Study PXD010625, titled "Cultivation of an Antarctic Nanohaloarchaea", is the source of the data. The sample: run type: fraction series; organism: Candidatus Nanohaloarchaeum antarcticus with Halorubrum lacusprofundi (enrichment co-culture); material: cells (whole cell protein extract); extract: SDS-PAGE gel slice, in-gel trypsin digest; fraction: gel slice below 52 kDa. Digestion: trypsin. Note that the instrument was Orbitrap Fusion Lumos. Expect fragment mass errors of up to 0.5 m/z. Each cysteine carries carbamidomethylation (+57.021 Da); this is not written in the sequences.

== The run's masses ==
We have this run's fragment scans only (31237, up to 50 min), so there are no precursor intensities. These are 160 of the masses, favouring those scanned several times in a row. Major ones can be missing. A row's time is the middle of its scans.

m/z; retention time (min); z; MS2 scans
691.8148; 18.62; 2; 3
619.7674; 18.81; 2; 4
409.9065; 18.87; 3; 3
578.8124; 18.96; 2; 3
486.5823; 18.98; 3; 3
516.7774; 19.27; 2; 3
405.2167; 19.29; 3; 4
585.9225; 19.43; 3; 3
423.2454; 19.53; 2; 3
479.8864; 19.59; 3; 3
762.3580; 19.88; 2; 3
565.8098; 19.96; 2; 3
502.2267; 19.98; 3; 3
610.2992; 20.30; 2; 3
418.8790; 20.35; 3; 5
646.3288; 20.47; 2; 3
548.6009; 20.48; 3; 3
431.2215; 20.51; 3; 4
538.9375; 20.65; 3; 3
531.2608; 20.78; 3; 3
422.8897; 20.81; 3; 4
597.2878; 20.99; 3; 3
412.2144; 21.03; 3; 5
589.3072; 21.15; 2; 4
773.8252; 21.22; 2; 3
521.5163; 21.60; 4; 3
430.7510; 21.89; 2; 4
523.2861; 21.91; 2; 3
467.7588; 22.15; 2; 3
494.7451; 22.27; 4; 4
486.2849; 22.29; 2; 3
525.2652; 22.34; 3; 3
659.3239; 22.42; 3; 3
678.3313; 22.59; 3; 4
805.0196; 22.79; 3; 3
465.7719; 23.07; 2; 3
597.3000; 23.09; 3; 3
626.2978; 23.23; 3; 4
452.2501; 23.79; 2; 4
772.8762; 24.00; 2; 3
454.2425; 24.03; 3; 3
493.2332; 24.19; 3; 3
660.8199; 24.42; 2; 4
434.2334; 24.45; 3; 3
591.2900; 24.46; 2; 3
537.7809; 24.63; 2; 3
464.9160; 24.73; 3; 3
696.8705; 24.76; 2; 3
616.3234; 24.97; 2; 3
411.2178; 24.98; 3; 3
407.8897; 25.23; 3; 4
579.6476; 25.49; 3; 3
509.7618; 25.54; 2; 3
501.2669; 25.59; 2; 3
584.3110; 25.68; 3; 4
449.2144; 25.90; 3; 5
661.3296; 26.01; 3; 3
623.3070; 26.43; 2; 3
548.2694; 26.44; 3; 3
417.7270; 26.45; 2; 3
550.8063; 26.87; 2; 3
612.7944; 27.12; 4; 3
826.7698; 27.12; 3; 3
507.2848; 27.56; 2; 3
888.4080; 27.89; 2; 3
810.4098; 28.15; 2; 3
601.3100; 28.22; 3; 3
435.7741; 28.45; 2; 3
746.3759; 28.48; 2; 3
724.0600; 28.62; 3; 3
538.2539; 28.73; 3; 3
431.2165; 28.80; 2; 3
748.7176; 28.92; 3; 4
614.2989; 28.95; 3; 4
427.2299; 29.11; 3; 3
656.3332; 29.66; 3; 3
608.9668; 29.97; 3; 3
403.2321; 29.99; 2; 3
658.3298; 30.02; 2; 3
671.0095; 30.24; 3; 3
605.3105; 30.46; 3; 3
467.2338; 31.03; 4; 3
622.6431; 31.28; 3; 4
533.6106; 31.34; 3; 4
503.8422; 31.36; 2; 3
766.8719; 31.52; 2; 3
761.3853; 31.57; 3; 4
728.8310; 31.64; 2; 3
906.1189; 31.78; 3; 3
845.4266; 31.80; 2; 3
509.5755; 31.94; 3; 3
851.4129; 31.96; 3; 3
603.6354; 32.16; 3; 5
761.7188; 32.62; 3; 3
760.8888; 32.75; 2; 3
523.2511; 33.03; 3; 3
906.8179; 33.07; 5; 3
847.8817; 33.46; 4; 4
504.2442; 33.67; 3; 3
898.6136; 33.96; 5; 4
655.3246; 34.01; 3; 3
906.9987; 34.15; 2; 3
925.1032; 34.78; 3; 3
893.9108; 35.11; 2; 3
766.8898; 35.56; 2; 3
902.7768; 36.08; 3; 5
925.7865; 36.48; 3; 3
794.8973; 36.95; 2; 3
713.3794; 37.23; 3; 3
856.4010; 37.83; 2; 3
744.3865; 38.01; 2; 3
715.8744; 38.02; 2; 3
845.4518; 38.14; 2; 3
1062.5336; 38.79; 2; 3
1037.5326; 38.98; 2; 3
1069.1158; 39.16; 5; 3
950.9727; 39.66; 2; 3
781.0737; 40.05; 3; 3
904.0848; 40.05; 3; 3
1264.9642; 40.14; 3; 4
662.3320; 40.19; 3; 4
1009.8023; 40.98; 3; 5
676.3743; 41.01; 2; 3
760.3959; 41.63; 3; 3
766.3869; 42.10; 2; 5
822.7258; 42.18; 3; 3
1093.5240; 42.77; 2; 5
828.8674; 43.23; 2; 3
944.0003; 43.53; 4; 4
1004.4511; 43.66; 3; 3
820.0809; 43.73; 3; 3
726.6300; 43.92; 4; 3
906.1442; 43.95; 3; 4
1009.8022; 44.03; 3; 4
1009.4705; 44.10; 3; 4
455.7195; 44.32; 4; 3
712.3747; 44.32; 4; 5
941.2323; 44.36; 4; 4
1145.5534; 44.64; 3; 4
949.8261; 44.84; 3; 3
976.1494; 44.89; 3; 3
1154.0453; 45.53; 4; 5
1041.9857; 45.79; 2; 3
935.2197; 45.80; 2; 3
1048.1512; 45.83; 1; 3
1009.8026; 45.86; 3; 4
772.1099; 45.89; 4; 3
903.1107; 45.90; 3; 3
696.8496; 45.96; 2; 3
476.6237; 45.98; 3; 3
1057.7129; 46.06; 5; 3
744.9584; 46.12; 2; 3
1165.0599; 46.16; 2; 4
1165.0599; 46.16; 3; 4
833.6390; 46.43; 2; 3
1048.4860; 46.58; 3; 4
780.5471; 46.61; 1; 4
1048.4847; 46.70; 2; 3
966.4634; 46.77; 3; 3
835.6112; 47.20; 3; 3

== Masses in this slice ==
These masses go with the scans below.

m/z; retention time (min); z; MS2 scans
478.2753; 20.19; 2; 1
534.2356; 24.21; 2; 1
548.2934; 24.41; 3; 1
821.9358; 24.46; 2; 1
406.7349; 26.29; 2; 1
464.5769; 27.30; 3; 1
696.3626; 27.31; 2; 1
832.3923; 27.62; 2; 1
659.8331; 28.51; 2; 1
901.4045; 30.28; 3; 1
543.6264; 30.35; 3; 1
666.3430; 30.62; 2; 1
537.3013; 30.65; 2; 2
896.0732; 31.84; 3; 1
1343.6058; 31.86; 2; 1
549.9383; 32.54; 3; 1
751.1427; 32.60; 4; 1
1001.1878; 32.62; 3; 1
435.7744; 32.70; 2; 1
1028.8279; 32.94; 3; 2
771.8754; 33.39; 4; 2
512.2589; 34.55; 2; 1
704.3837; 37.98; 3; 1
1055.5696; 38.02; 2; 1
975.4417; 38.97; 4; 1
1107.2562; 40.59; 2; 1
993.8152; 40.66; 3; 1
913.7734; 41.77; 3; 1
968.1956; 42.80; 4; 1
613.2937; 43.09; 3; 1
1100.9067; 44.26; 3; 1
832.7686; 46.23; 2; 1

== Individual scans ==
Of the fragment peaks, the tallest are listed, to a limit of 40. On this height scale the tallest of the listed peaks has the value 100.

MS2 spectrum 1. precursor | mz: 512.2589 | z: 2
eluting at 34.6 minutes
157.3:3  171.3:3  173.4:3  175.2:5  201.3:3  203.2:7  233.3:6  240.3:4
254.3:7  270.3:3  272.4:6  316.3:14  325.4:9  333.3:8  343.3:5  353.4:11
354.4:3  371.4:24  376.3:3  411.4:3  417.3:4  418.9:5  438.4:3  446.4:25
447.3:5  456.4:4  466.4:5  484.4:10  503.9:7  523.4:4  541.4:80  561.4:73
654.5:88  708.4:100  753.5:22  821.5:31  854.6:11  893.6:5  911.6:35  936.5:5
Likeliest peptide: SDLFDLTGR, very strong, 99%
Explained peaks: y_3 +TGR 333.3 | y_4 +L 446.4 | y_5 +D 561.4 | y_6 +F 708.4 | y_7 +L 821.5 | y_7++ 411.4 | y_8 +D 936.5 | b_2 +SD 203.2 | y_1-H2O 157.3 | b_3 or y_3-NH3 316.3 | y_4 isotope 447.3

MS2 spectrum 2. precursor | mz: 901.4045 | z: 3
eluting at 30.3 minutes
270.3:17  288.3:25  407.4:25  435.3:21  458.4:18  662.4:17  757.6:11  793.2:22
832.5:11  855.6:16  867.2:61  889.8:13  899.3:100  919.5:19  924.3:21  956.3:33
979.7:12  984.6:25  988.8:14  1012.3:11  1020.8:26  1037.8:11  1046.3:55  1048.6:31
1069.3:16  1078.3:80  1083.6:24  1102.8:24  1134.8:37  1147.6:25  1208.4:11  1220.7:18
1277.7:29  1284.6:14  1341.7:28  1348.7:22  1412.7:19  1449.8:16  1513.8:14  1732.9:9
Likeliest peptide: ATDFIDENPDATAGHVESGIGM[Oxidation]PADR, very strong, 99%
Explained peaks: y_4 458.4 | y_6 +GM[Oxidation] 662.4 | y_8 +GI 832.5 | y_9 +S 919.5 | y_10 +E 1048.6 | y_11 +V 1147.6 | y_12 +H 1284.6 | y_13 +G 1341.7 | y_14 +A 1412.7 | y_15 +T 1513.8 | y_15++ 757.6 | y_16++ +A 793.2 | y_18++ +PD 899.3 | y_19++ +N 956.3 | y_20++ +E 1020.8 | y_21++ +D 1078.3 | y_22++ +I 1134.8 | y_23++ +F 1208.4 | b_3 +ATD 288.3 | b_4 +F 435.3 | y_21-H2O++ 1069.3

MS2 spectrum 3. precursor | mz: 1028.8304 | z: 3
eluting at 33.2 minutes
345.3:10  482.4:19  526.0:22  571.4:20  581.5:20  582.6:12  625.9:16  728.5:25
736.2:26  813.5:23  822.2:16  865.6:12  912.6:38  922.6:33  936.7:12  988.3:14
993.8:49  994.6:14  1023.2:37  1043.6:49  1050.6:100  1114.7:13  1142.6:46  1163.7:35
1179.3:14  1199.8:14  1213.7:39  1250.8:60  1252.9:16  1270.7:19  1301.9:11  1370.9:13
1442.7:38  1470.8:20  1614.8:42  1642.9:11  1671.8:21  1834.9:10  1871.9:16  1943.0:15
Likeliest peptide: MARPDIEVMVAGGDGDGYSIGAGHFVHAVR, very strong, 99%
Explained peaks: y_3 +AVR 345.3 | y_4 +H 482.4 | y_5 +V 581.5 | y_6 +F 728.5 | y_7 +H 865.6 | y_8 +G 922.6 | y_9 +A 993.8 | y_10 +G 1050.6 | y_10++ 526.0 | y_11 +I 1163.7 | y_12 +S 1250.8 | y_12++ 625.9 | y_14 +GY 1470.8 | y_14++ 736.2 | y_16 +GD 1642.9 | y_16++ 822.2 | y_19 +GGD 1871.9 | y_19++ 936.7 | y_20 +A 1943.0 | b_5 571.4 | b_7 +IE 813.5 | b_8 +V 912.6 | b_9 +M 1043.6 | b_10 +V 1142.6 | b_11 +A 1213.7 | b_12 +G 1270.7 | b_14 +GD 1442.7 | b_16 +GD 1614.8 | b_17 +G 1671.8 | b_18 +Y 1834.9 | b_24++ 1179.3 | b_25++ +F 1252.9 | b_26++ +V 1301.9 | b_27++ +H 1370.9 | a_10 1114.7 | prec-H2O+++ 1023.2 | y_9 isotope 994.6

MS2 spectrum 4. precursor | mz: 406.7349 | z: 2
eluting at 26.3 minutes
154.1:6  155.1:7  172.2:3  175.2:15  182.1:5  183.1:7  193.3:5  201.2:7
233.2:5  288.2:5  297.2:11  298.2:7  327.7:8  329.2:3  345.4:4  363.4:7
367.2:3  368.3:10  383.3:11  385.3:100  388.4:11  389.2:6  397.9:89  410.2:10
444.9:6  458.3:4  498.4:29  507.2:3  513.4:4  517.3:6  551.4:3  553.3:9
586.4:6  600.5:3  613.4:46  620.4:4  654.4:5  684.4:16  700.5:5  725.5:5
Likeliest peptide: QADIPLR, very strong, 98%
Explained peaks: y_1 +R 175.2 | y_2 +L 288.2 | y_3 +P 385.3 | y_4 +I 498.4 | y_5 +D 613.4 | y_6 +A 684.4 | y_3-H2O 367.2 | y_3-NH3 368.3 | b_2-H2O 182.1 | b_2-NH3 183.1 | b_3-H2O 297.2 | b_4-H2O 410.2 | b_5-H2O 507.2 | b_6-H2O 620.4 | a_2 172.2 | prec-H2O++ 397.9

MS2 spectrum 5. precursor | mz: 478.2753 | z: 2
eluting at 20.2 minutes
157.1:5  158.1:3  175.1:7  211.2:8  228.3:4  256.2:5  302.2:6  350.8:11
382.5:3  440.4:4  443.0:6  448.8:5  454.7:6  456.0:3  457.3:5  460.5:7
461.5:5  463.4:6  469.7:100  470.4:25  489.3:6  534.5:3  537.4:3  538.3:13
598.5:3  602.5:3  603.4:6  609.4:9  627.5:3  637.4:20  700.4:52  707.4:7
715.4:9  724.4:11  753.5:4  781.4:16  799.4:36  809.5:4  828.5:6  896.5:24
Likeliest peptide: RVPNAVSGR, very strong, 99%
Explained peaks: y_1 +R 175.1 | y_5 489.3 | y_6 +N 603.4 | y_7 +P 700.4 | y_7++ 350.8 | y_8 +V 799.4 | b_2 +RV 256.2 | b_5 +PNA 538.3 | b_6 +V 637.4 | b_7 +S 724.4 | b_8 +G 781.4 | y_1-H2O 157.1 | b_7-NH3 707.4 | a_2 228.3 | a_6 609.4 | a_8 753.5 | prec-H2O++ 469.7

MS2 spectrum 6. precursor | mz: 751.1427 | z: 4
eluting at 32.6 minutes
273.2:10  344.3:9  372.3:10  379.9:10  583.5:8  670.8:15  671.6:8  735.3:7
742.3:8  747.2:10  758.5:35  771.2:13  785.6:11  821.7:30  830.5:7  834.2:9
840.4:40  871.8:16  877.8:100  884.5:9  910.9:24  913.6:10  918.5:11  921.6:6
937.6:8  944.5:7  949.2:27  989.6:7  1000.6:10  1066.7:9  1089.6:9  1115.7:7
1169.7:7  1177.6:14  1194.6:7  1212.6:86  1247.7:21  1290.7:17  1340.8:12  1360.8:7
Likeliest peptide: GTNVIYDRADAAITTVKPDELPTNAVEK, very strong, 99%
Explained peaks: y_7 758.5 | y_7++ 379.9 | y_9 +EL 1000.6 | y_10 +D 1115.7 | y_11 +P 1212.6 | y_12 +K 1340.8 | y_14++ +TV 771.2 | y_15++ +T 821.7 | y_17++ +AI 913.6 | y_18++ +A 949.2 | y_22++ 1177.6 | y_22+++ 785.6 | y_25+++ +VIY 910.9 | b_3 +GTN 273.2 | b_4 +V 372.3 | b_12 1247.7 | b_13 +I 1360.8 | y_11-H2O 1194.6 | a_4 344.3 | y_24+++ or y_16++ 877.8

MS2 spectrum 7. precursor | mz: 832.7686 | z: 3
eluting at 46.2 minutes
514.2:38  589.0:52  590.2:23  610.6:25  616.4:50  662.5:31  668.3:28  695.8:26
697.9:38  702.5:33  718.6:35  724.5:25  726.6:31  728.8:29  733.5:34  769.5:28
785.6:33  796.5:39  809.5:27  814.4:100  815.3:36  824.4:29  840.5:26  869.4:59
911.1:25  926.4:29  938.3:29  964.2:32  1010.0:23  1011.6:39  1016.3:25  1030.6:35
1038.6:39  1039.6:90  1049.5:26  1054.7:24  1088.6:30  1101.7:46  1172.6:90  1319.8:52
Likeliest peptide: RIEDPDVTIHFAATVQEEVGIR isolated at M+1, strong, 90%
Explained peaks: y_6 702.5 | y_9 +TVQ 1030.6 | y_10 +A 1101.7 | y_11 +A 1172.6 | y_12 +F 1319.8 | y_13++ +H 728.8 | y_14++ +I 785.6 | b_4 514.2 | b_8 926.4 | b_9 +I 1039.6 | b_10++ +H 589.0 | b_11++ +F 662.5 | b_12++ +A 697.9 | b_13++ +A 733.5 | b_13-H2O++ 724.5

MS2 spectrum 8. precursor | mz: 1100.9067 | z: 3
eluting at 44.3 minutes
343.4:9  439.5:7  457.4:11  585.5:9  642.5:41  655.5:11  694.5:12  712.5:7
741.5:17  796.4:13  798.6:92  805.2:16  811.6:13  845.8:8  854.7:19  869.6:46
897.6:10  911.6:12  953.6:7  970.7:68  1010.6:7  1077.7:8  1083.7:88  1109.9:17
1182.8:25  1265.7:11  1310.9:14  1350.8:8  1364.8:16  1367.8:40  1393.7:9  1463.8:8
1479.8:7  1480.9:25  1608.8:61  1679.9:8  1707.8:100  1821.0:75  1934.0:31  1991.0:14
Likeliest peptide: [Gln->pyro-Glu]-QLLTDTGVTSEHVDEVILGQVLTAGVGQNPAR, very strong, 99%
Explained peaks: y_3 +PAR 343.4 | y_4 +N 457.4 | y_5 +Q 585.5 | y_6 +G 642.5 | y_7 +V 741.5 | y_8 +G 798.6 | y_9 +A 869.6 | y_10 +T 970.7 | y_11 +L 1083.7 | y_12 +V 1182.8 | y_13 +Q 1310.9 | y_14 +G 1367.8 | y_15 +L 1480.9 | b_6 655.5 | b_7 +G 712.5 | b_8 +V 811.6 | b_12 1265.7 | b_13 +V 1364.8 | b_14 +D 1479.8 | b_15 +E 1608.8 | b_15++ 805.2 | b_16 +V 1707.8 | b_16++ 854.7 | b_17 +I 1821.0 | b_18 +L 1934.0 | b_19 +G 1991.0 | b_21++ +QV 1109.9 | y_10-NH3 953.6 | y_14-NH3 1350.8 | y_15-NH3 1463.8 | b_7-H2O 694.5 | b_16-H2O++ 845.8 | a_16 1679.9

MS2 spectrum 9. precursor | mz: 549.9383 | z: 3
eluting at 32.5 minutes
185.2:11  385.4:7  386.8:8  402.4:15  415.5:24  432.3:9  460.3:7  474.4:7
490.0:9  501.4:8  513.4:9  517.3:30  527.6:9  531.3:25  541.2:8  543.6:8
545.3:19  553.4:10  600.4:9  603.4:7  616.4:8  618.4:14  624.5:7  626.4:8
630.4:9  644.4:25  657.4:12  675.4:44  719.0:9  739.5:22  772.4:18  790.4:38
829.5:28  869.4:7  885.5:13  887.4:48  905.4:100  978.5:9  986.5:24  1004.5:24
Likeliest peptide: no confident match

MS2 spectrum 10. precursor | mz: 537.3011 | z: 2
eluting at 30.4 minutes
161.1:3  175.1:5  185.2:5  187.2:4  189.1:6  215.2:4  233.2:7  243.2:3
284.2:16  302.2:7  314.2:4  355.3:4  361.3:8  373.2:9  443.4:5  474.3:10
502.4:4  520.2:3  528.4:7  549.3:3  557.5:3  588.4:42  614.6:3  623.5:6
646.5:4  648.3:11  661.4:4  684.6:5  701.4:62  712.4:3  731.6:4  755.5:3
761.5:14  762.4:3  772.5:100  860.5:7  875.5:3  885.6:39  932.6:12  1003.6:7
Likeliest peptide: STIALNIADR, very strong, 99%
Explained peaks: y_1 +R 175.1 | y_3 +AD 361.3 | y_4 +I 474.3 | y_5 +N 588.4 | y_6 +L 701.4 | y_7 +A 772.5 | y_8 +I 885.6 | y_8++ 443.4 | b_2 +ST 189.1 | b_3 +I 302.2 | b_4 +A 373.2 | y_7-NH3 755.5 | b_3-H2O 284.2 | b_4-H2O 355.3 | a_2 161.1 | prec-H2O++ 528.4

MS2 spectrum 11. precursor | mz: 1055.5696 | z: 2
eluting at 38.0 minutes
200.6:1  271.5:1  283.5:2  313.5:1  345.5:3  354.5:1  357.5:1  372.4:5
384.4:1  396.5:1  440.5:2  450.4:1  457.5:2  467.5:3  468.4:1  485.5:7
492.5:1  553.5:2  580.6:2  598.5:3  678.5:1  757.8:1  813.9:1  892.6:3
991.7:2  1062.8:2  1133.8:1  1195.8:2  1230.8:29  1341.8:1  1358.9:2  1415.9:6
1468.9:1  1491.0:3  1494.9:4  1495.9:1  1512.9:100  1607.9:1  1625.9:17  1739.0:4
Likeliest peptide: TAAQILPGQPAAVTLMSDAVR, very strong, 99%
Explained peaks: y_3 +AVR 345.5 | y_8 892.6 | y_9 +V 991.7 | y_12 +PAA 1230.8 | y_13 +Q 1358.9 | y_15 +PG 1512.9 | y_16 +L 1625.9 | y_17 +I 1739.0 | b_4 372.4 | b_5 +I 485.5 | b_6 +L 598.5 | y_15-H2O 1494.9 | b_5-H2O 467.5 | b_6-H2O 580.6 | a_5 457.5

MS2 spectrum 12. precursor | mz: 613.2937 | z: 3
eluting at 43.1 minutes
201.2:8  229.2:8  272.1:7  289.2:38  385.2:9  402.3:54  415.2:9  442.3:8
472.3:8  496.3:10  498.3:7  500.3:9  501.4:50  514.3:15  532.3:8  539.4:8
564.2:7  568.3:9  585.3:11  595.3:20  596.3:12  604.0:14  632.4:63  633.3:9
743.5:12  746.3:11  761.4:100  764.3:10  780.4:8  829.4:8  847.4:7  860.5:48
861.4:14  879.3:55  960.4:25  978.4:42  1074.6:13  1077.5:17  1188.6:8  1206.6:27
Likeliest peptide: VTDSETMDVVEMVLGGR, very strong, 99%
Explained peaks: y_3 +GGR 289.2 | y_4 +L 402.3 | y_5 +V 501.4 | y_6 +M 632.4 | y_7 +E 761.4 | y_8 +V 860.5 | y_10 +DV 1074.6 | b_2 +VT 201.2 | b_5 +DSE 532.3 | b_7 +TM 764.3 | b_8 +D 879.3 | b_9 +V 978.4 | b_10 +V 1077.5 | b_10++ 539.4 | b_11 +E 1206.6 | b_11++ 604.0 | y_3-NH3 272.1 | y_7-H2O 743.5 | b_5-H2O 514.3 | b_7-H2O 746.3 | b_9-H2O 960.4 | b_4-H2O or y_4-NH3 385.2 | y_11-NH3 or b_11-H2O 1188.6 | y_8 isotope 861.4

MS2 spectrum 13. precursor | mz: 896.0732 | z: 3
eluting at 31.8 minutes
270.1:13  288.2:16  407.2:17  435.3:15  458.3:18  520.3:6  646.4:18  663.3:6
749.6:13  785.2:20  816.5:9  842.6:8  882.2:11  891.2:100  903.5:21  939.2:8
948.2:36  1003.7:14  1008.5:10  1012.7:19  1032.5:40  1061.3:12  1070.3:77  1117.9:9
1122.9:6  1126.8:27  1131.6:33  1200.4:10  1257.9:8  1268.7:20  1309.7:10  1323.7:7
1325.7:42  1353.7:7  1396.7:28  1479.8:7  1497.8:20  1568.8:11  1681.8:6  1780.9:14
Against scan 2, the neutral mass is about 15.99 Da lighter. The peaks in common include scan 2's b_3, b_4 and y_4. Shifted by that mass: that scan's y_6 to 646.4, y_8 to 816.5, y_9 to 903.5, y_10 to 1032.5, y_11 to 1131.6.
Likeliest peptide: ATDFIDENPDATAGHVESGIGMPADR, very strong, 99%
Explained peaks: y_4 458.3 | y_6 +GM 646.4 | y_8 +GI 816.5 | y_9 +S 903.5 | y_10 +E 1032.5 | y_11 +V 1131.6 | y_12 +H 1268.7 | y_13 +G 1325.7 | y_14 +A 1396.7 | y_15 +T 1497.8 | y_15++ 749.6 | y_16 +A 1568.8 | y_16++ 785.2 | y_17++ +D 842.6 | y_18 +P 1780.9 | y_18++ 891.2 | y_19++ +N 948.2 | y_20++ +E 1012.7 | y_21++ +D 1070.3 | y_22++ +I 1126.8 | y_23++ +F 1200.4 | y_24++ +D 1257.9 | b_3 +ATD 288.2 | b_4 +F 435.3 | y_15-H2O 1479.8 | y_18-H2O++ 882.2 | y_19-H2O++ 939.2 | y_20-H2O++ 1003.7 | y_21-H2O++ 1061.3 | b_3-H2O 270.1 | a_4 407.2 | a_5 520.3

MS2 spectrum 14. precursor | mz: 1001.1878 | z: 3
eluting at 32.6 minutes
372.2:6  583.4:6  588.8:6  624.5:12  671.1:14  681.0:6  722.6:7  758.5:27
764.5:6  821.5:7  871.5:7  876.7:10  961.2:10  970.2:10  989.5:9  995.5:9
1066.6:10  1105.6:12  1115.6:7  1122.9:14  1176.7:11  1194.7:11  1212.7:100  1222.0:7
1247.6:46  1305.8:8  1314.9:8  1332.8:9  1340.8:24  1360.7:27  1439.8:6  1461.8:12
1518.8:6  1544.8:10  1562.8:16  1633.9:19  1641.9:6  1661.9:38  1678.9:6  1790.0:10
Same neutral mass as scan 6, in a different charge state and at about the same time. Recurring here: scan 6's b_4, b_12, b_13, y_7, y_10, y_11, y_12 and y_15++.
Likeliest peptide: GTNVIYDRADAAITTVKPDELPTNAVEK, strong, 90%
Explained peaks: y_7 758.5 | y_8 +L 871.5 | y_10 +DE 1115.6 | y_11 +P 1212.7 | y_12 +K 1340.8 | y_12++ 671.1 | y_13 +V 1439.8 | y_15 +TT 1641.9 | y_15++ 821.5 | b_4 372.2 | b_10 1105.6 | b_11 +A 1176.7 | b_11++ 588.8 | b_12 +A 1247.6 | b_12++ 624.5 | b_13 +I 1360.7 | b_13++ 681.0 | b_14 +T 1461.8 | b_15 +T 1562.8 | b_16 +V 1661.9 | b_17 +K 1790.0 | b_21++ 1122.9 | b_23++ +PT 1222.0 | b_25+++ +NA 876.7 | y_11-H2O 1194.7 | b_14-H2O++ 722.6 | b_15-H2O 1544.8 | a_13 1332.8 | a_16 1633.9 | prec-H2O+++ 995.5

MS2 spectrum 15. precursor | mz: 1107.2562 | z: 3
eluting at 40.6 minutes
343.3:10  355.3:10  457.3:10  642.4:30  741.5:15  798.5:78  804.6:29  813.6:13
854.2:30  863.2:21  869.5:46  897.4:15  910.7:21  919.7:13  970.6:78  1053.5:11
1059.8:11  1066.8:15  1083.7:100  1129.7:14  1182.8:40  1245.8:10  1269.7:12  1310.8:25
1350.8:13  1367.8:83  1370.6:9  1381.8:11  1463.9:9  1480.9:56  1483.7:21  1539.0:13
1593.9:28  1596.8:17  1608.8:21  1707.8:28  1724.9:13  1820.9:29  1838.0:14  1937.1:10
Likeliest peptide: QLLTDTGVTSEHVDEVILGQVLTAGVGQNPAR isolated at M+2, very strong, 99%
Explained peaks: y_3 +PAR 343.3 | y_4 +N 457.3 | y_6 +GQ 642.4 | y_7 +V 741.5 | y_8 +G 798.5 | y_9 +A 869.5 | y_10 +T 970.6 | y_11 +L 1083.7 | y_12 +V 1182.8 | y_13 +Q 1310.8 | y_14 +G 1367.8 | y_15 +L 1480.9 | y_16 +I 1593.9 | y_19 +DEV 1937.1 | y_24++ 1245.8 | y_30++ 1539.0 | b_3 +QLL 355.3 | b_13 1381.8 | b_15++ +DE 813.6 | b_16 +V 1724.9 | b_16++ 863.2 | b_17 +I 1838.0 | b_17++ 919.7 | y_14-NH3 1350.8 | y_15-NH3 1463.9 | b_15-NH3 1608.8 | b_15-H2O++ 804.6 | b_16-NH3 1707.8 | b_16-H2O++ 854.2 | b_17-NH3 1820.9 | b_20-H2O++ 1059.8 | b_17-H2O++ or y_27-H2O+++ 910.7

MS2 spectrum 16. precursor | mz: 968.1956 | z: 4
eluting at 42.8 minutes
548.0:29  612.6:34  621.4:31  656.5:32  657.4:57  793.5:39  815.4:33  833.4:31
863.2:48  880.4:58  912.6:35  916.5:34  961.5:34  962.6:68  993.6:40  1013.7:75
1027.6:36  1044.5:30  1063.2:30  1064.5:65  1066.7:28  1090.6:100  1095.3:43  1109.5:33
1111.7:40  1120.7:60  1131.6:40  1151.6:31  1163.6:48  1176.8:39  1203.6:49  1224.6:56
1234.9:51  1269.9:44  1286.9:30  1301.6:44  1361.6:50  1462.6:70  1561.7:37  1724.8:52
Likeliest peptide: SDMRTELQELQADLDVTTVYVTHDQTEAMAMGDR, very strong, 99%
Explained peaks: y_8 880.4 | y_10 +QT 1109.5 | y_11 +D 1224.6 | y_12 +H 1361.6 | y_13 +T 1462.6 | y_14 +V 1561.7 | y_15 +Y 1724.8 | y_16++ +V 912.6 | y_18++ +TT 1013.7 | y_19++ +V 1063.2 | y_20++ +D 1120.7 | y_22++ +DL 1234.9 | b_7 833.4 | b_8 +Q 961.5 | b_9 +E 1090.6 | b_10 +L 1203.6 | b_30+++ 1131.6

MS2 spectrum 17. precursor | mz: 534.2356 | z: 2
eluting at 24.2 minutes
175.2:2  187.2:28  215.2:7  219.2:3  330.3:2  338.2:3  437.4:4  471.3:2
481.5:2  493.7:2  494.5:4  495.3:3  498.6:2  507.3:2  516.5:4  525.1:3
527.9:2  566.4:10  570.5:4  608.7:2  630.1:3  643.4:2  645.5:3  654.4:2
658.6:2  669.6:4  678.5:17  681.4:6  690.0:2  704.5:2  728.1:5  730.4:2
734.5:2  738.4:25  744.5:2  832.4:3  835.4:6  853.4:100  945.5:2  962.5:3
Likeliest peptide: DVDGDEVYR, very strong, 99%
Explained peaks: y_1 +R 175.2 | y_2 +Y 338.2 | y_3 +V 437.4 | y_4 +E 566.4 | y_5 +D 681.4 | y_6 +G 738.4 | y_7 +D 853.4 | b_2 +DV 215.2 | b_3 +D 330.3 | b_7 730.4 | y_7-H2O 835.4 | a_2 187.2

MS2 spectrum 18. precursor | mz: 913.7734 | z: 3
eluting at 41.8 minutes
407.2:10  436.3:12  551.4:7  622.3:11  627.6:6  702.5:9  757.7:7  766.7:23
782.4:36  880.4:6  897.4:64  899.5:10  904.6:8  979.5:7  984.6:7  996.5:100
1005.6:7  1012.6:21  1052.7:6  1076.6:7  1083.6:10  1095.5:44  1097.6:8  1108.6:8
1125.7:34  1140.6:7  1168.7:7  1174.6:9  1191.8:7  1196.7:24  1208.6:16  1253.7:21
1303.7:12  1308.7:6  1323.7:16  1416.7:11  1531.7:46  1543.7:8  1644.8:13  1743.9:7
Likeliest peptide: LDEGNVRDLLAGYDLVVDCADNFR, very strong, 99%
Explained peaks: y_3 +NFR 436.3 | y_4 +D 551.4 | y_5 +A 622.3 | y_6 +C 782.4 | y_7 +D 897.4 | y_8 +V 996.5 | y_9 +V 1095.5 | y_10 +L 1208.6 | y_11 +D 1323.7 | y_13 +GY 1543.7 | y_21++ 1191.8 | b_8 899.5 | b_9 +L 1012.6 | b_10 +L 1125.7 | b_11 +A 1196.7 | b_12 +G 1253.7 | b_12++ 627.6 | b_13 +Y 1416.7 | b_14 +D 1531.7 | b_14++ 766.7 | b_15 +L 1644.8 | b_16 +V 1743.9 | y_7-NH3 880.4 | b_10-NH3 1108.6 | b_14-H2O++ 757.7 | a_9 984.6 | a_11 1168.7

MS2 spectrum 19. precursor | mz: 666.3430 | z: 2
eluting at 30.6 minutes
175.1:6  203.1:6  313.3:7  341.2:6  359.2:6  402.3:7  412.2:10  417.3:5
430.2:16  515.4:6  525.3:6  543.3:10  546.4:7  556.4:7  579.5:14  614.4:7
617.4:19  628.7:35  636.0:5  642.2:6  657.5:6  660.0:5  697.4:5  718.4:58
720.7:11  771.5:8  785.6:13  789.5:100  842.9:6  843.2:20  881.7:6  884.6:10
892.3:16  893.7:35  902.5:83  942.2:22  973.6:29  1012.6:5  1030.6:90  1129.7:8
Likeliest peptide: SDVGALATAEIER, very strong, 99%
Explained peaks: y_3 +IER 417.3 | y_4 +E 546.4 | y_5 +A 617.4 | y_6 +T 718.4 | y_7 +A 789.5 | y_8 +L 902.5 | y_9 +A 973.6 | y_10 +G 1030.6 | y_11 +V 1129.7 | b_2 +SD 203.1 | b_4 +VG 359.2 | b_5 +A 430.2 | b_6 +L 543.3 | b_7 +A 614.4 | y_7-H2O 771.5 | y_8-H2O 884.6 | y_10-H2O 1012.6 | y_11-H2O++ 556.4 | b_4-H2O 341.2 | b_5-H2O 412.2 | b_6-H2O 525.3 | b_8-H2O 697.4 | a_5 402.3 | a_6 515.4 | prec-H2O++ 657.5

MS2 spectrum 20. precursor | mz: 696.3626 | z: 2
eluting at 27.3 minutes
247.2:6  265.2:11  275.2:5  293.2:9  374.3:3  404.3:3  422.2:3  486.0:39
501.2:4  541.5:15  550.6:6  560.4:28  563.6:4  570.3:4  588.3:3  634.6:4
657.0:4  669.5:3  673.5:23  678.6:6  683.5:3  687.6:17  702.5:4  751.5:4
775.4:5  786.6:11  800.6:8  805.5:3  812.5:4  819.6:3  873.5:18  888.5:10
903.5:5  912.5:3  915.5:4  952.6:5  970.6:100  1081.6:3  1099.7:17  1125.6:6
Likeliest peptide: EYEPSLIGEAKR, very strong, 99%
Explained peaks: y_3 +AKR 374.3 | y_5 +GE 560.4 | y_6 +I 673.5 | y_7 +L 786.6 | y_8 +S 873.5 | y_9 +P 970.6 | y_9++ 486.0 | y_10 +E 1099.7 | y_10++ 550.6 | b_2 +EY 293.2 | b_3 +E 422.2 | y_9-H2O 952.6 | y_10-H2O 1081.6 | y_10-H2O++ 541.5 | b_2-H2O 275.2 | b_3-H2O 404.3 | b_4-H2O 501.2 | b_5-H2O 588.3 | a_2 265.2 | prec-H2O++ 687.6

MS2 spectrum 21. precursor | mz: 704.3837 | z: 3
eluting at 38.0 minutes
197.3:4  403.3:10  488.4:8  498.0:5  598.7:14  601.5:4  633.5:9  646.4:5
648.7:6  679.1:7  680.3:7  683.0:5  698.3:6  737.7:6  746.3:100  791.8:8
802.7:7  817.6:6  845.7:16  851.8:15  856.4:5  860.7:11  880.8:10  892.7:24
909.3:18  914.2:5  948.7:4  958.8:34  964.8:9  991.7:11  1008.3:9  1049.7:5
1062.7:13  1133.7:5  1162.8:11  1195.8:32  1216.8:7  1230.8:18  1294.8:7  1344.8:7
Likeliest peptide: TAAQILPGQPAAVTLMSDAVR isolated at M+1, moderate, 80%
Explained peaks: y_7 791.8 | y_8 +T 892.7 | y_9 +V 991.7 | y_10 +A 1062.7 | y_11 +A 1133.7 | y_12 +P 1230.8 | y_13++ +Q 680.3 | b_6 598.7 | b_9 +PGQ 880.8 | prec-H2O+++ 698.3

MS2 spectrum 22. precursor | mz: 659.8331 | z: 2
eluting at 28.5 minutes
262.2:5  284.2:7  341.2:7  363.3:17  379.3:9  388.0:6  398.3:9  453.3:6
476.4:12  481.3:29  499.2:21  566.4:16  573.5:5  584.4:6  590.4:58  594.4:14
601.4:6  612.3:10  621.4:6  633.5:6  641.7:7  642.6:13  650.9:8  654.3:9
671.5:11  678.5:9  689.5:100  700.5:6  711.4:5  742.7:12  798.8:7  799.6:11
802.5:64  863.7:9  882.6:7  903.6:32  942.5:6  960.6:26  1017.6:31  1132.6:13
Likeliest peptide: EGDGGTIVNITSR, very strong, 99%
Explained peaks: y_2 +SR 262.2 | y_3 +T 363.3 | y_4 +I 476.4 | y_5 +N 590.4 | y_6 +V 689.5 | y_7 +I 802.5 | y_8 +T 903.6 | y_9 +G 960.6 | y_10 +G 1017.6 | y_11 +D 1132.6 | y_5-NH3 573.5 | y_6-H2O 671.5 | y_9-H2O 942.5 | b_3-H2O 284.2 | b_4-H2O 341.2 | b_5-H2O 398.3 | b_6-H2O 499.2 | b_7-H2O 612.3 | b_8-H2O 711.4 | a_5 388.0 | prec-H2O++ 650.9

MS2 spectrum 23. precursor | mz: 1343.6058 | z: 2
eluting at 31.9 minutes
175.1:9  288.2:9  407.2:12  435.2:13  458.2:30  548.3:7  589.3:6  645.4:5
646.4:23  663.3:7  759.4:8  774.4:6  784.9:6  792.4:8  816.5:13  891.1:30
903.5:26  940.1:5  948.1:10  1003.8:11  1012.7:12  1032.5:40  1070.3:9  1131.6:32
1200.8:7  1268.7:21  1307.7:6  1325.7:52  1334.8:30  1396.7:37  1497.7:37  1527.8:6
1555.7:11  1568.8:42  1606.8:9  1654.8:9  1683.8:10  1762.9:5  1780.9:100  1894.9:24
Same neutral mass as scan 13, at another charge and at about the same time. Shared peaks include scan 13's y_15, y_16, y_16++, y_18, y_18++, y_19++, y_20++ and y_21++.
Likeliest peptide: ATDFIDENPDATAGHVESGIGMPADR, very strong, 99%
Explained peaks: y_1 +R 175.1 | y_4 +PAD 458.2 | y_5 +M 589.3 | y_6 +G 646.4 | y_7 +I 759.4 | y_8 +G 816.5 | y_9 +S 903.5 | y_10 +E 1032.5 | y_11 +V 1131.6 | y_12 +H 1268.7 | y_13 +G 1325.7 | y_14 +A 1396.7 | y_15 +T 1497.7 | y_16 +A 1568.8 | y_16++ 784.9 | y_17 +D 1683.8 | y_18 +P 1780.9 | y_18++ 891.1 | y_19 +N 1894.9 | y_19++ 948.1 | y_20++ +E 1012.7 | y_21++ +D 1070.3 | b_3 +ATD 288.2 | b_4 +F 435.2 | b_5 +I 548.3 | b_6 +D 663.3 | b_7 +E 792.4 | b_15 1555.7 | b_16 +V 1654.8 | y_13-H2O 1307.7 | y_18-H2O 1762.9 | b_6-H2O 645.4 | b_7-H2O 774.4 | a_4 407.2 | a_15 1527.8 | prec-H2O++ 1334.8

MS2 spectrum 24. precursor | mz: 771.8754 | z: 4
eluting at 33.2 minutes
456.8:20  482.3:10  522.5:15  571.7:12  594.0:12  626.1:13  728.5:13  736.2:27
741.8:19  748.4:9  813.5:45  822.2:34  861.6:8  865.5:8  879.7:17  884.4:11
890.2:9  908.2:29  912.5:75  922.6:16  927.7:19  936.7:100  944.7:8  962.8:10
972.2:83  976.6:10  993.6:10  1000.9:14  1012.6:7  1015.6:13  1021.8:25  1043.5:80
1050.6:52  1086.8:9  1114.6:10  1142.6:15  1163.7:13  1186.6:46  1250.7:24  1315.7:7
Same neutral mass as scan 3, at another charge and at about the same time. Shared peaks include that scan's y_9, y_10, y_11, y_12, y_12++, y_14++, y_16++ and y_19++.
Likeliest peptide: MARPDIEVMVAGGDGDGYSIGAGHFVHAVR, very strong, 99%
Explained peaks: y_4 482.3 | y_6 +FV 728.5 | y_7 +H 865.5 | y_8 +G 922.6 | y_9 +A 993.6 | y_10 +G 1050.6 | y_11 +I 1163.7 | y_12 +S 1250.7 | y_12++ 626.1 | y_14++ +GY 736.2 | y_16++ +GD 822.2 | y_17++ +D 879.7 | y_18++ +G 908.2 | y_19++ +G 936.7 | y_20++ +A 972.2 | y_21++ +V 1021.8 | b_7 813.5 | b_8 +V 912.5 | b_8++ 456.8 | b_9 +M 1043.5 | b_9++ 522.5 | b_10 +V 1142.6 | y_9-NH3 976.6 | y_19-H2O++ 927.7 | y_21-H2O++ 1012.6 | a_9 1015.6 | a_10 1114.6

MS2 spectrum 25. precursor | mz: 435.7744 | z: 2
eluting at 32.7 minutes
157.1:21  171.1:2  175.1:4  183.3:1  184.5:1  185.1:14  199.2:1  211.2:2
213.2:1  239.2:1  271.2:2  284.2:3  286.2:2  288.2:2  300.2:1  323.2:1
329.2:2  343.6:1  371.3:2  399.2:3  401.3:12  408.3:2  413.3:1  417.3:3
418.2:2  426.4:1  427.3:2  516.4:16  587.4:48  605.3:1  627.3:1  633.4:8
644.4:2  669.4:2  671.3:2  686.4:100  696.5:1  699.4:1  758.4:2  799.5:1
Likeliest peptide: AIVADLIR, very strong, 99%
Explained peaks: y_1 +R 175.1 | y_3 +LI 401.3 | y_4 +D 516.4 | y_5 +A 587.4 | y_6 +V 686.4 | b_2 +AI 185.1 | b_3 +V 284.2 | y_6-NH3 669.4 | y_1-H2O or a_2 157.1

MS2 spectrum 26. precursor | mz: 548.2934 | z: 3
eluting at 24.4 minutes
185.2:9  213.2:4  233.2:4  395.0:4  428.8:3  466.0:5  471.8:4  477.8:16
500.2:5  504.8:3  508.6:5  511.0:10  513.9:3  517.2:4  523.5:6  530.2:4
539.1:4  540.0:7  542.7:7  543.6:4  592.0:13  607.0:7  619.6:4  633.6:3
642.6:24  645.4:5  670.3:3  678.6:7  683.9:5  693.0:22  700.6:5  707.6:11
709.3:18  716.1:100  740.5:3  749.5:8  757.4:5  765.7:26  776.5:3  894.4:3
Likeliest peptide: LVFTHDREQTIQR, very strong, 99%
Explained peaks: y_4 517.2 | y_5 +Q 645.4 | y_7++ +RE 466.0 | y_8++ +D 523.5 | y_9++ +H 592.0 | y_10++ +T 642.6 | y_11++ +F 716.1 | y_11+++ 477.8 | y_12++ +V 765.7 | y_12+++ 511.0 | b_2 +LV 213.2 | a_2 185.2

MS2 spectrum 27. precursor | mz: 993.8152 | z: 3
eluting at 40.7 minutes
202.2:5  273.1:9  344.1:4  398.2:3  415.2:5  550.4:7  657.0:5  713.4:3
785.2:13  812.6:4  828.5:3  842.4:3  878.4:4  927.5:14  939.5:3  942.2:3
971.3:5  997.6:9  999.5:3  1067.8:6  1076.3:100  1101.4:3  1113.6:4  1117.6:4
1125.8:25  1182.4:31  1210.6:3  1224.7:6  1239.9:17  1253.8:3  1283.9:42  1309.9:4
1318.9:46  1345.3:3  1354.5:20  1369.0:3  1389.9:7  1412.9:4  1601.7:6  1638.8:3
Likeliest peptide: SNAAASDLVPLGEADREAVADVYDEFVR, very strong, 99%
Explained peaks: y_4 550.4 | y_6 +YD 828.5 | y_7 +V 927.5 | y_9 +AD 1113.6 | y_13++ 785.2 | y_14++ +D 842.4 | y_17++ +GEA 971.3 | y_19++ +PL 1076.3 | y_20++ +V 1125.8 | y_21++ +L 1182.4 | y_22++ +D 1239.9 | y_24++ +AS 1318.9 | y_25++ +A 1354.5 | y_26++ +A 1389.9 | b_2 +SN 202.2 | b_3 +A 273.1 | b_4 +A 344.1 | b_5 +A 415.2 | y_24-H2O++ 1309.9 | b_5-NH3 398.2 | b_8-NH3 713.4 | b_9-NH3 812.6

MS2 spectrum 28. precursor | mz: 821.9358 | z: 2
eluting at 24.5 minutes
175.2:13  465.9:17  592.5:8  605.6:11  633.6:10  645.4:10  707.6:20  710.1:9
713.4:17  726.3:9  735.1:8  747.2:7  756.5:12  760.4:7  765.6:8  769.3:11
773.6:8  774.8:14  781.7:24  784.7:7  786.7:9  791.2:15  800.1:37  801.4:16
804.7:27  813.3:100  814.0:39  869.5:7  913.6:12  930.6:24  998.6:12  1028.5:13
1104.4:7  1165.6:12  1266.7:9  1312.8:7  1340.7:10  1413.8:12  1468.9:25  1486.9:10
The same neutral mass as scan 26, at another charge and at about the same time. Shared peaks include scan 26's y_5, y_7++ and y_12++.
Likeliest peptide: LVFTHDREQTIQR, very strong, 99%
Explained peaks: y_1 +R 175.2 | y_5 645.4 | y_7 +RE 930.6 | y_7++ 465.9 | y_12++ 765.6 | b_6 713.4 | b_7 +R 869.5 | b_8 +E 998.6 | b_11 +QTI 1340.7 | b_12 +Q 1468.9 | b_12++ 735.1 | y_7-NH3 913.6 | y_8-NH3 1028.5 | y_9-NH3 1165.6 | y_10-NH3 1266.7 | y_10-H2O++ 633.6 | y_11-NH3 1413.8 | a_11 1312.8 | y_6-H2O or y_12-H2O++ 756.5 | prec-H2O++ 813.3

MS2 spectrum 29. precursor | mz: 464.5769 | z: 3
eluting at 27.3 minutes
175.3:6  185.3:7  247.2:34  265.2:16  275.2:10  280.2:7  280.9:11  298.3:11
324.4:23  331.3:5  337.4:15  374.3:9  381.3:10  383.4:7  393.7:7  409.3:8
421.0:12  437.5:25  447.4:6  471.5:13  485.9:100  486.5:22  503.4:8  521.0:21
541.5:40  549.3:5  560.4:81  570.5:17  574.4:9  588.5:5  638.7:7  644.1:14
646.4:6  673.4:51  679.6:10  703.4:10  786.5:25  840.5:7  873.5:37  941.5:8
Same neutral mass as scan 20, at another charge and at about the same time. The peaks in common include scan 20's y_3, y_5, y_6, y_7, y_8 and y_9++.
Likeliest peptide: EYEPSLIGEAKR, very strong, 99%
Explained peaks: y_1 +R 175.3 | y_3 +AK 374.3 | y_4 +E 503.4 | y_5 +G 560.4 | y_5++ 280.9 | y_6 +I 673.4 | y_6++ 337.4 | y_7 +L 786.5 | y_7++ 393.7 | y_8 +S 873.5 | y_8++ 437.5 | y_9++ +P 485.9 | y_9+++ 324.4 | y_10-H2O++ 541.5 | b_2-H2O 275.2 | a_2 265.2

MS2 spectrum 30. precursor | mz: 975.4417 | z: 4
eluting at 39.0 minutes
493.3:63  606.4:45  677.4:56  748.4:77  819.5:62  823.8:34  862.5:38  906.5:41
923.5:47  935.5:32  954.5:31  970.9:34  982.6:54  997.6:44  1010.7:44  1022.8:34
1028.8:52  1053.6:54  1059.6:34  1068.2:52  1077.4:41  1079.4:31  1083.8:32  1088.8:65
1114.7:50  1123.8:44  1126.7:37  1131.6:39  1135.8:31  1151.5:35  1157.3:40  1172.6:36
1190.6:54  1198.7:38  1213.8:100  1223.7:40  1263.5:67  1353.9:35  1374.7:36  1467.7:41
Likeliest peptide: NYENDEGTPGLLAVYQDATGDAHDEGLAYAAAIGCTR, very strong, 99%
Explained peaks: y_4 493.3 | y_5 +I 606.4 | y_6 +A 677.4 | y_7 +A 748.4 | y_8 +A 819.5 | y_9 +Y 982.6 | y_10 +A 1053.6 | y_12 +GL 1223.7 | y_14 +DE 1467.7 | y_20++ 1010.7 | y_21++ +D 1068.2 | y_23++ +YQ 1213.8 | y_24++ +V 1263.5 | y_32+++ 1088.8 | b_8 923.5 | b_10 +PG 1077.4 | b_11 +L 1190.6 | b_13 +LA 1374.7 | b_11-H2O 1172.6

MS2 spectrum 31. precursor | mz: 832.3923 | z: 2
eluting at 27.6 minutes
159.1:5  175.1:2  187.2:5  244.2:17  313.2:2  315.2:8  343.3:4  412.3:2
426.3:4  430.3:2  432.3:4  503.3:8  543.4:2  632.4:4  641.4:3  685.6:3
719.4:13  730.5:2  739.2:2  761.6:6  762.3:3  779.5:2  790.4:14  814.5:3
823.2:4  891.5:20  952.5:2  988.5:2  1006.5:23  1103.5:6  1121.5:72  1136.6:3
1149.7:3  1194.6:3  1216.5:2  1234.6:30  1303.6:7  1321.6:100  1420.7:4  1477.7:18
Likeliest peptide: SVGVSIDDTASEAGAER, very strong, 99%
Explained peaks: y_1 +R 175.1 | y_4 +GAE 432.3 | y_5 +A 503.3 | y_6 +E 632.4 | y_7 +S 719.4 | y_8 +A 790.4 | y_9 +T 891.5 | y_10 +D 1006.5 | y_11 +D 1121.5 | y_12 +I 1234.6 | y_13 +S 1321.6 | y_14 +V 1420.7 | y_15 +G 1477.7 | b_2 +SV 187.2 | b_3 +G 244.2 | b_4 +V 343.3 | b_5 +S 430.3 | b_6 +I 543.4 | y_10-H2O 988.5 | y_11-H2O 1103.5 | y_12-H2O 1216.5 | y_13-H2O 1303.6 | b_5-H2O 412.3 | b_7-NH3 641.4 | a_2 159.1 | a_4 315.2

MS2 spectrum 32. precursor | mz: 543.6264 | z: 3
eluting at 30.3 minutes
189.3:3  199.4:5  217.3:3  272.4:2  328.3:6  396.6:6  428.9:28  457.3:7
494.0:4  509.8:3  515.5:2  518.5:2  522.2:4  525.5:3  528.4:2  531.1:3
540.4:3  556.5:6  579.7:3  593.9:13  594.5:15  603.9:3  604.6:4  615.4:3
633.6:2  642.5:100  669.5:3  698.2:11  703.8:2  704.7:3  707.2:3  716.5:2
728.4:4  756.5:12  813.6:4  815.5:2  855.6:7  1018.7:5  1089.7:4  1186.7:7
Likeliest peptide: DTEPPAYVSIVGKPR, very strong, 99%
Explained peaks: y_2 +PR 272.4 | y_4 +GK 457.3 | y_5 +V 556.5 | y_6 +I 669.5 | y_7 +S 756.5 | y_8 +V 855.6 | y_9 +Y 1018.7 | y_9++ 509.8 | y_10 +A 1089.7 | y_11 +P 1186.7 | y_11++ 593.9 | y_12++ +P 642.5 | y_13++ +E 707.2 | b_12++ 615.4 | y_13-H2O++ 698.2 | b_5-H2O 522.2 | b_10-H2O++ 528.4

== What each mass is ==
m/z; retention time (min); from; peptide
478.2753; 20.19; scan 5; RVPNAVSGR
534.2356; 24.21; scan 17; DVDGDEVYR
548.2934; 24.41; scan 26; LVFTHDREQTIQR
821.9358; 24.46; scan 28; LVFTHDREQTIQR
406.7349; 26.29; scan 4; QADIPLR
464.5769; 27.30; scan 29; EYEPSLIGEAKR
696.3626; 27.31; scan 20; EYEPSLIGEAKR
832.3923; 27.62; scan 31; SVGVSIDDTASEAGAER
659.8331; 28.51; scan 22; EGDGGTIVNITSR
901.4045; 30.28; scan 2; ATDFIDENPDATAGHVESGIGM[Oxidation]PADR
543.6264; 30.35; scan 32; DTEPPAYVSIVGKPR
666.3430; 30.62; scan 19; SDVGALATAEIER
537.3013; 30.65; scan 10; STIALNIADR
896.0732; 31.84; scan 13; ATDFIDENPDATAGHVESGIGMPADR
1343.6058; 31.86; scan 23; ATDFIDENPDATAGHVESGIGMPADR
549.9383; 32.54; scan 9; no label
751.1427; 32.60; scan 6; GTNVIYDRADAAITTVKPDELPTNAVEK
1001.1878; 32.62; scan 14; GTNVIYDRADAAITTVKPDELPTNAVEK
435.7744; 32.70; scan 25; AIVADLIR
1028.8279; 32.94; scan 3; MARPDIEVMVAGGDGDGYSIGAGHFVHAVR
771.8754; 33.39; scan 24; MARPDIEVMVAGGDGDGYSIGAGHFVHAVR
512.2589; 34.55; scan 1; SDLFDLTGR
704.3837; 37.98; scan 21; TAAQILPGQPAAVTLMSDAVR isolated at M+1 (uncertain)
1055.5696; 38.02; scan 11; TAAQILPGQPAAVTLMSDAVR
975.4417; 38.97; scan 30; NYENDEGTPGLLAVYQDATGDAHDEGLAYAAAIGCTR
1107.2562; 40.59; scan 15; QLLTDTGVTSEHVDEVILGQVLTAGVGQNPAR isolated at M+2
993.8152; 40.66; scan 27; SNAAASDLVPLGEADREAVADVYDEFVR
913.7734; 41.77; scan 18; LDEGNVRDLLAGYDLVVDCADNFR
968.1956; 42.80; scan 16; SDMRTELQELQADLDVTTVYVTHDQTEAMAMGDR
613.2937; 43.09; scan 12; VTDSETMDVVEMVLGGR
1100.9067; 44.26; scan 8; [Gln->pyro-Glu]-QLLTDTGVTSEHVDEVILGQVLTAGVGQNPAR
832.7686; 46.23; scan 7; RIEDPDVTIHFAATVQEEVGIR isolated at M+1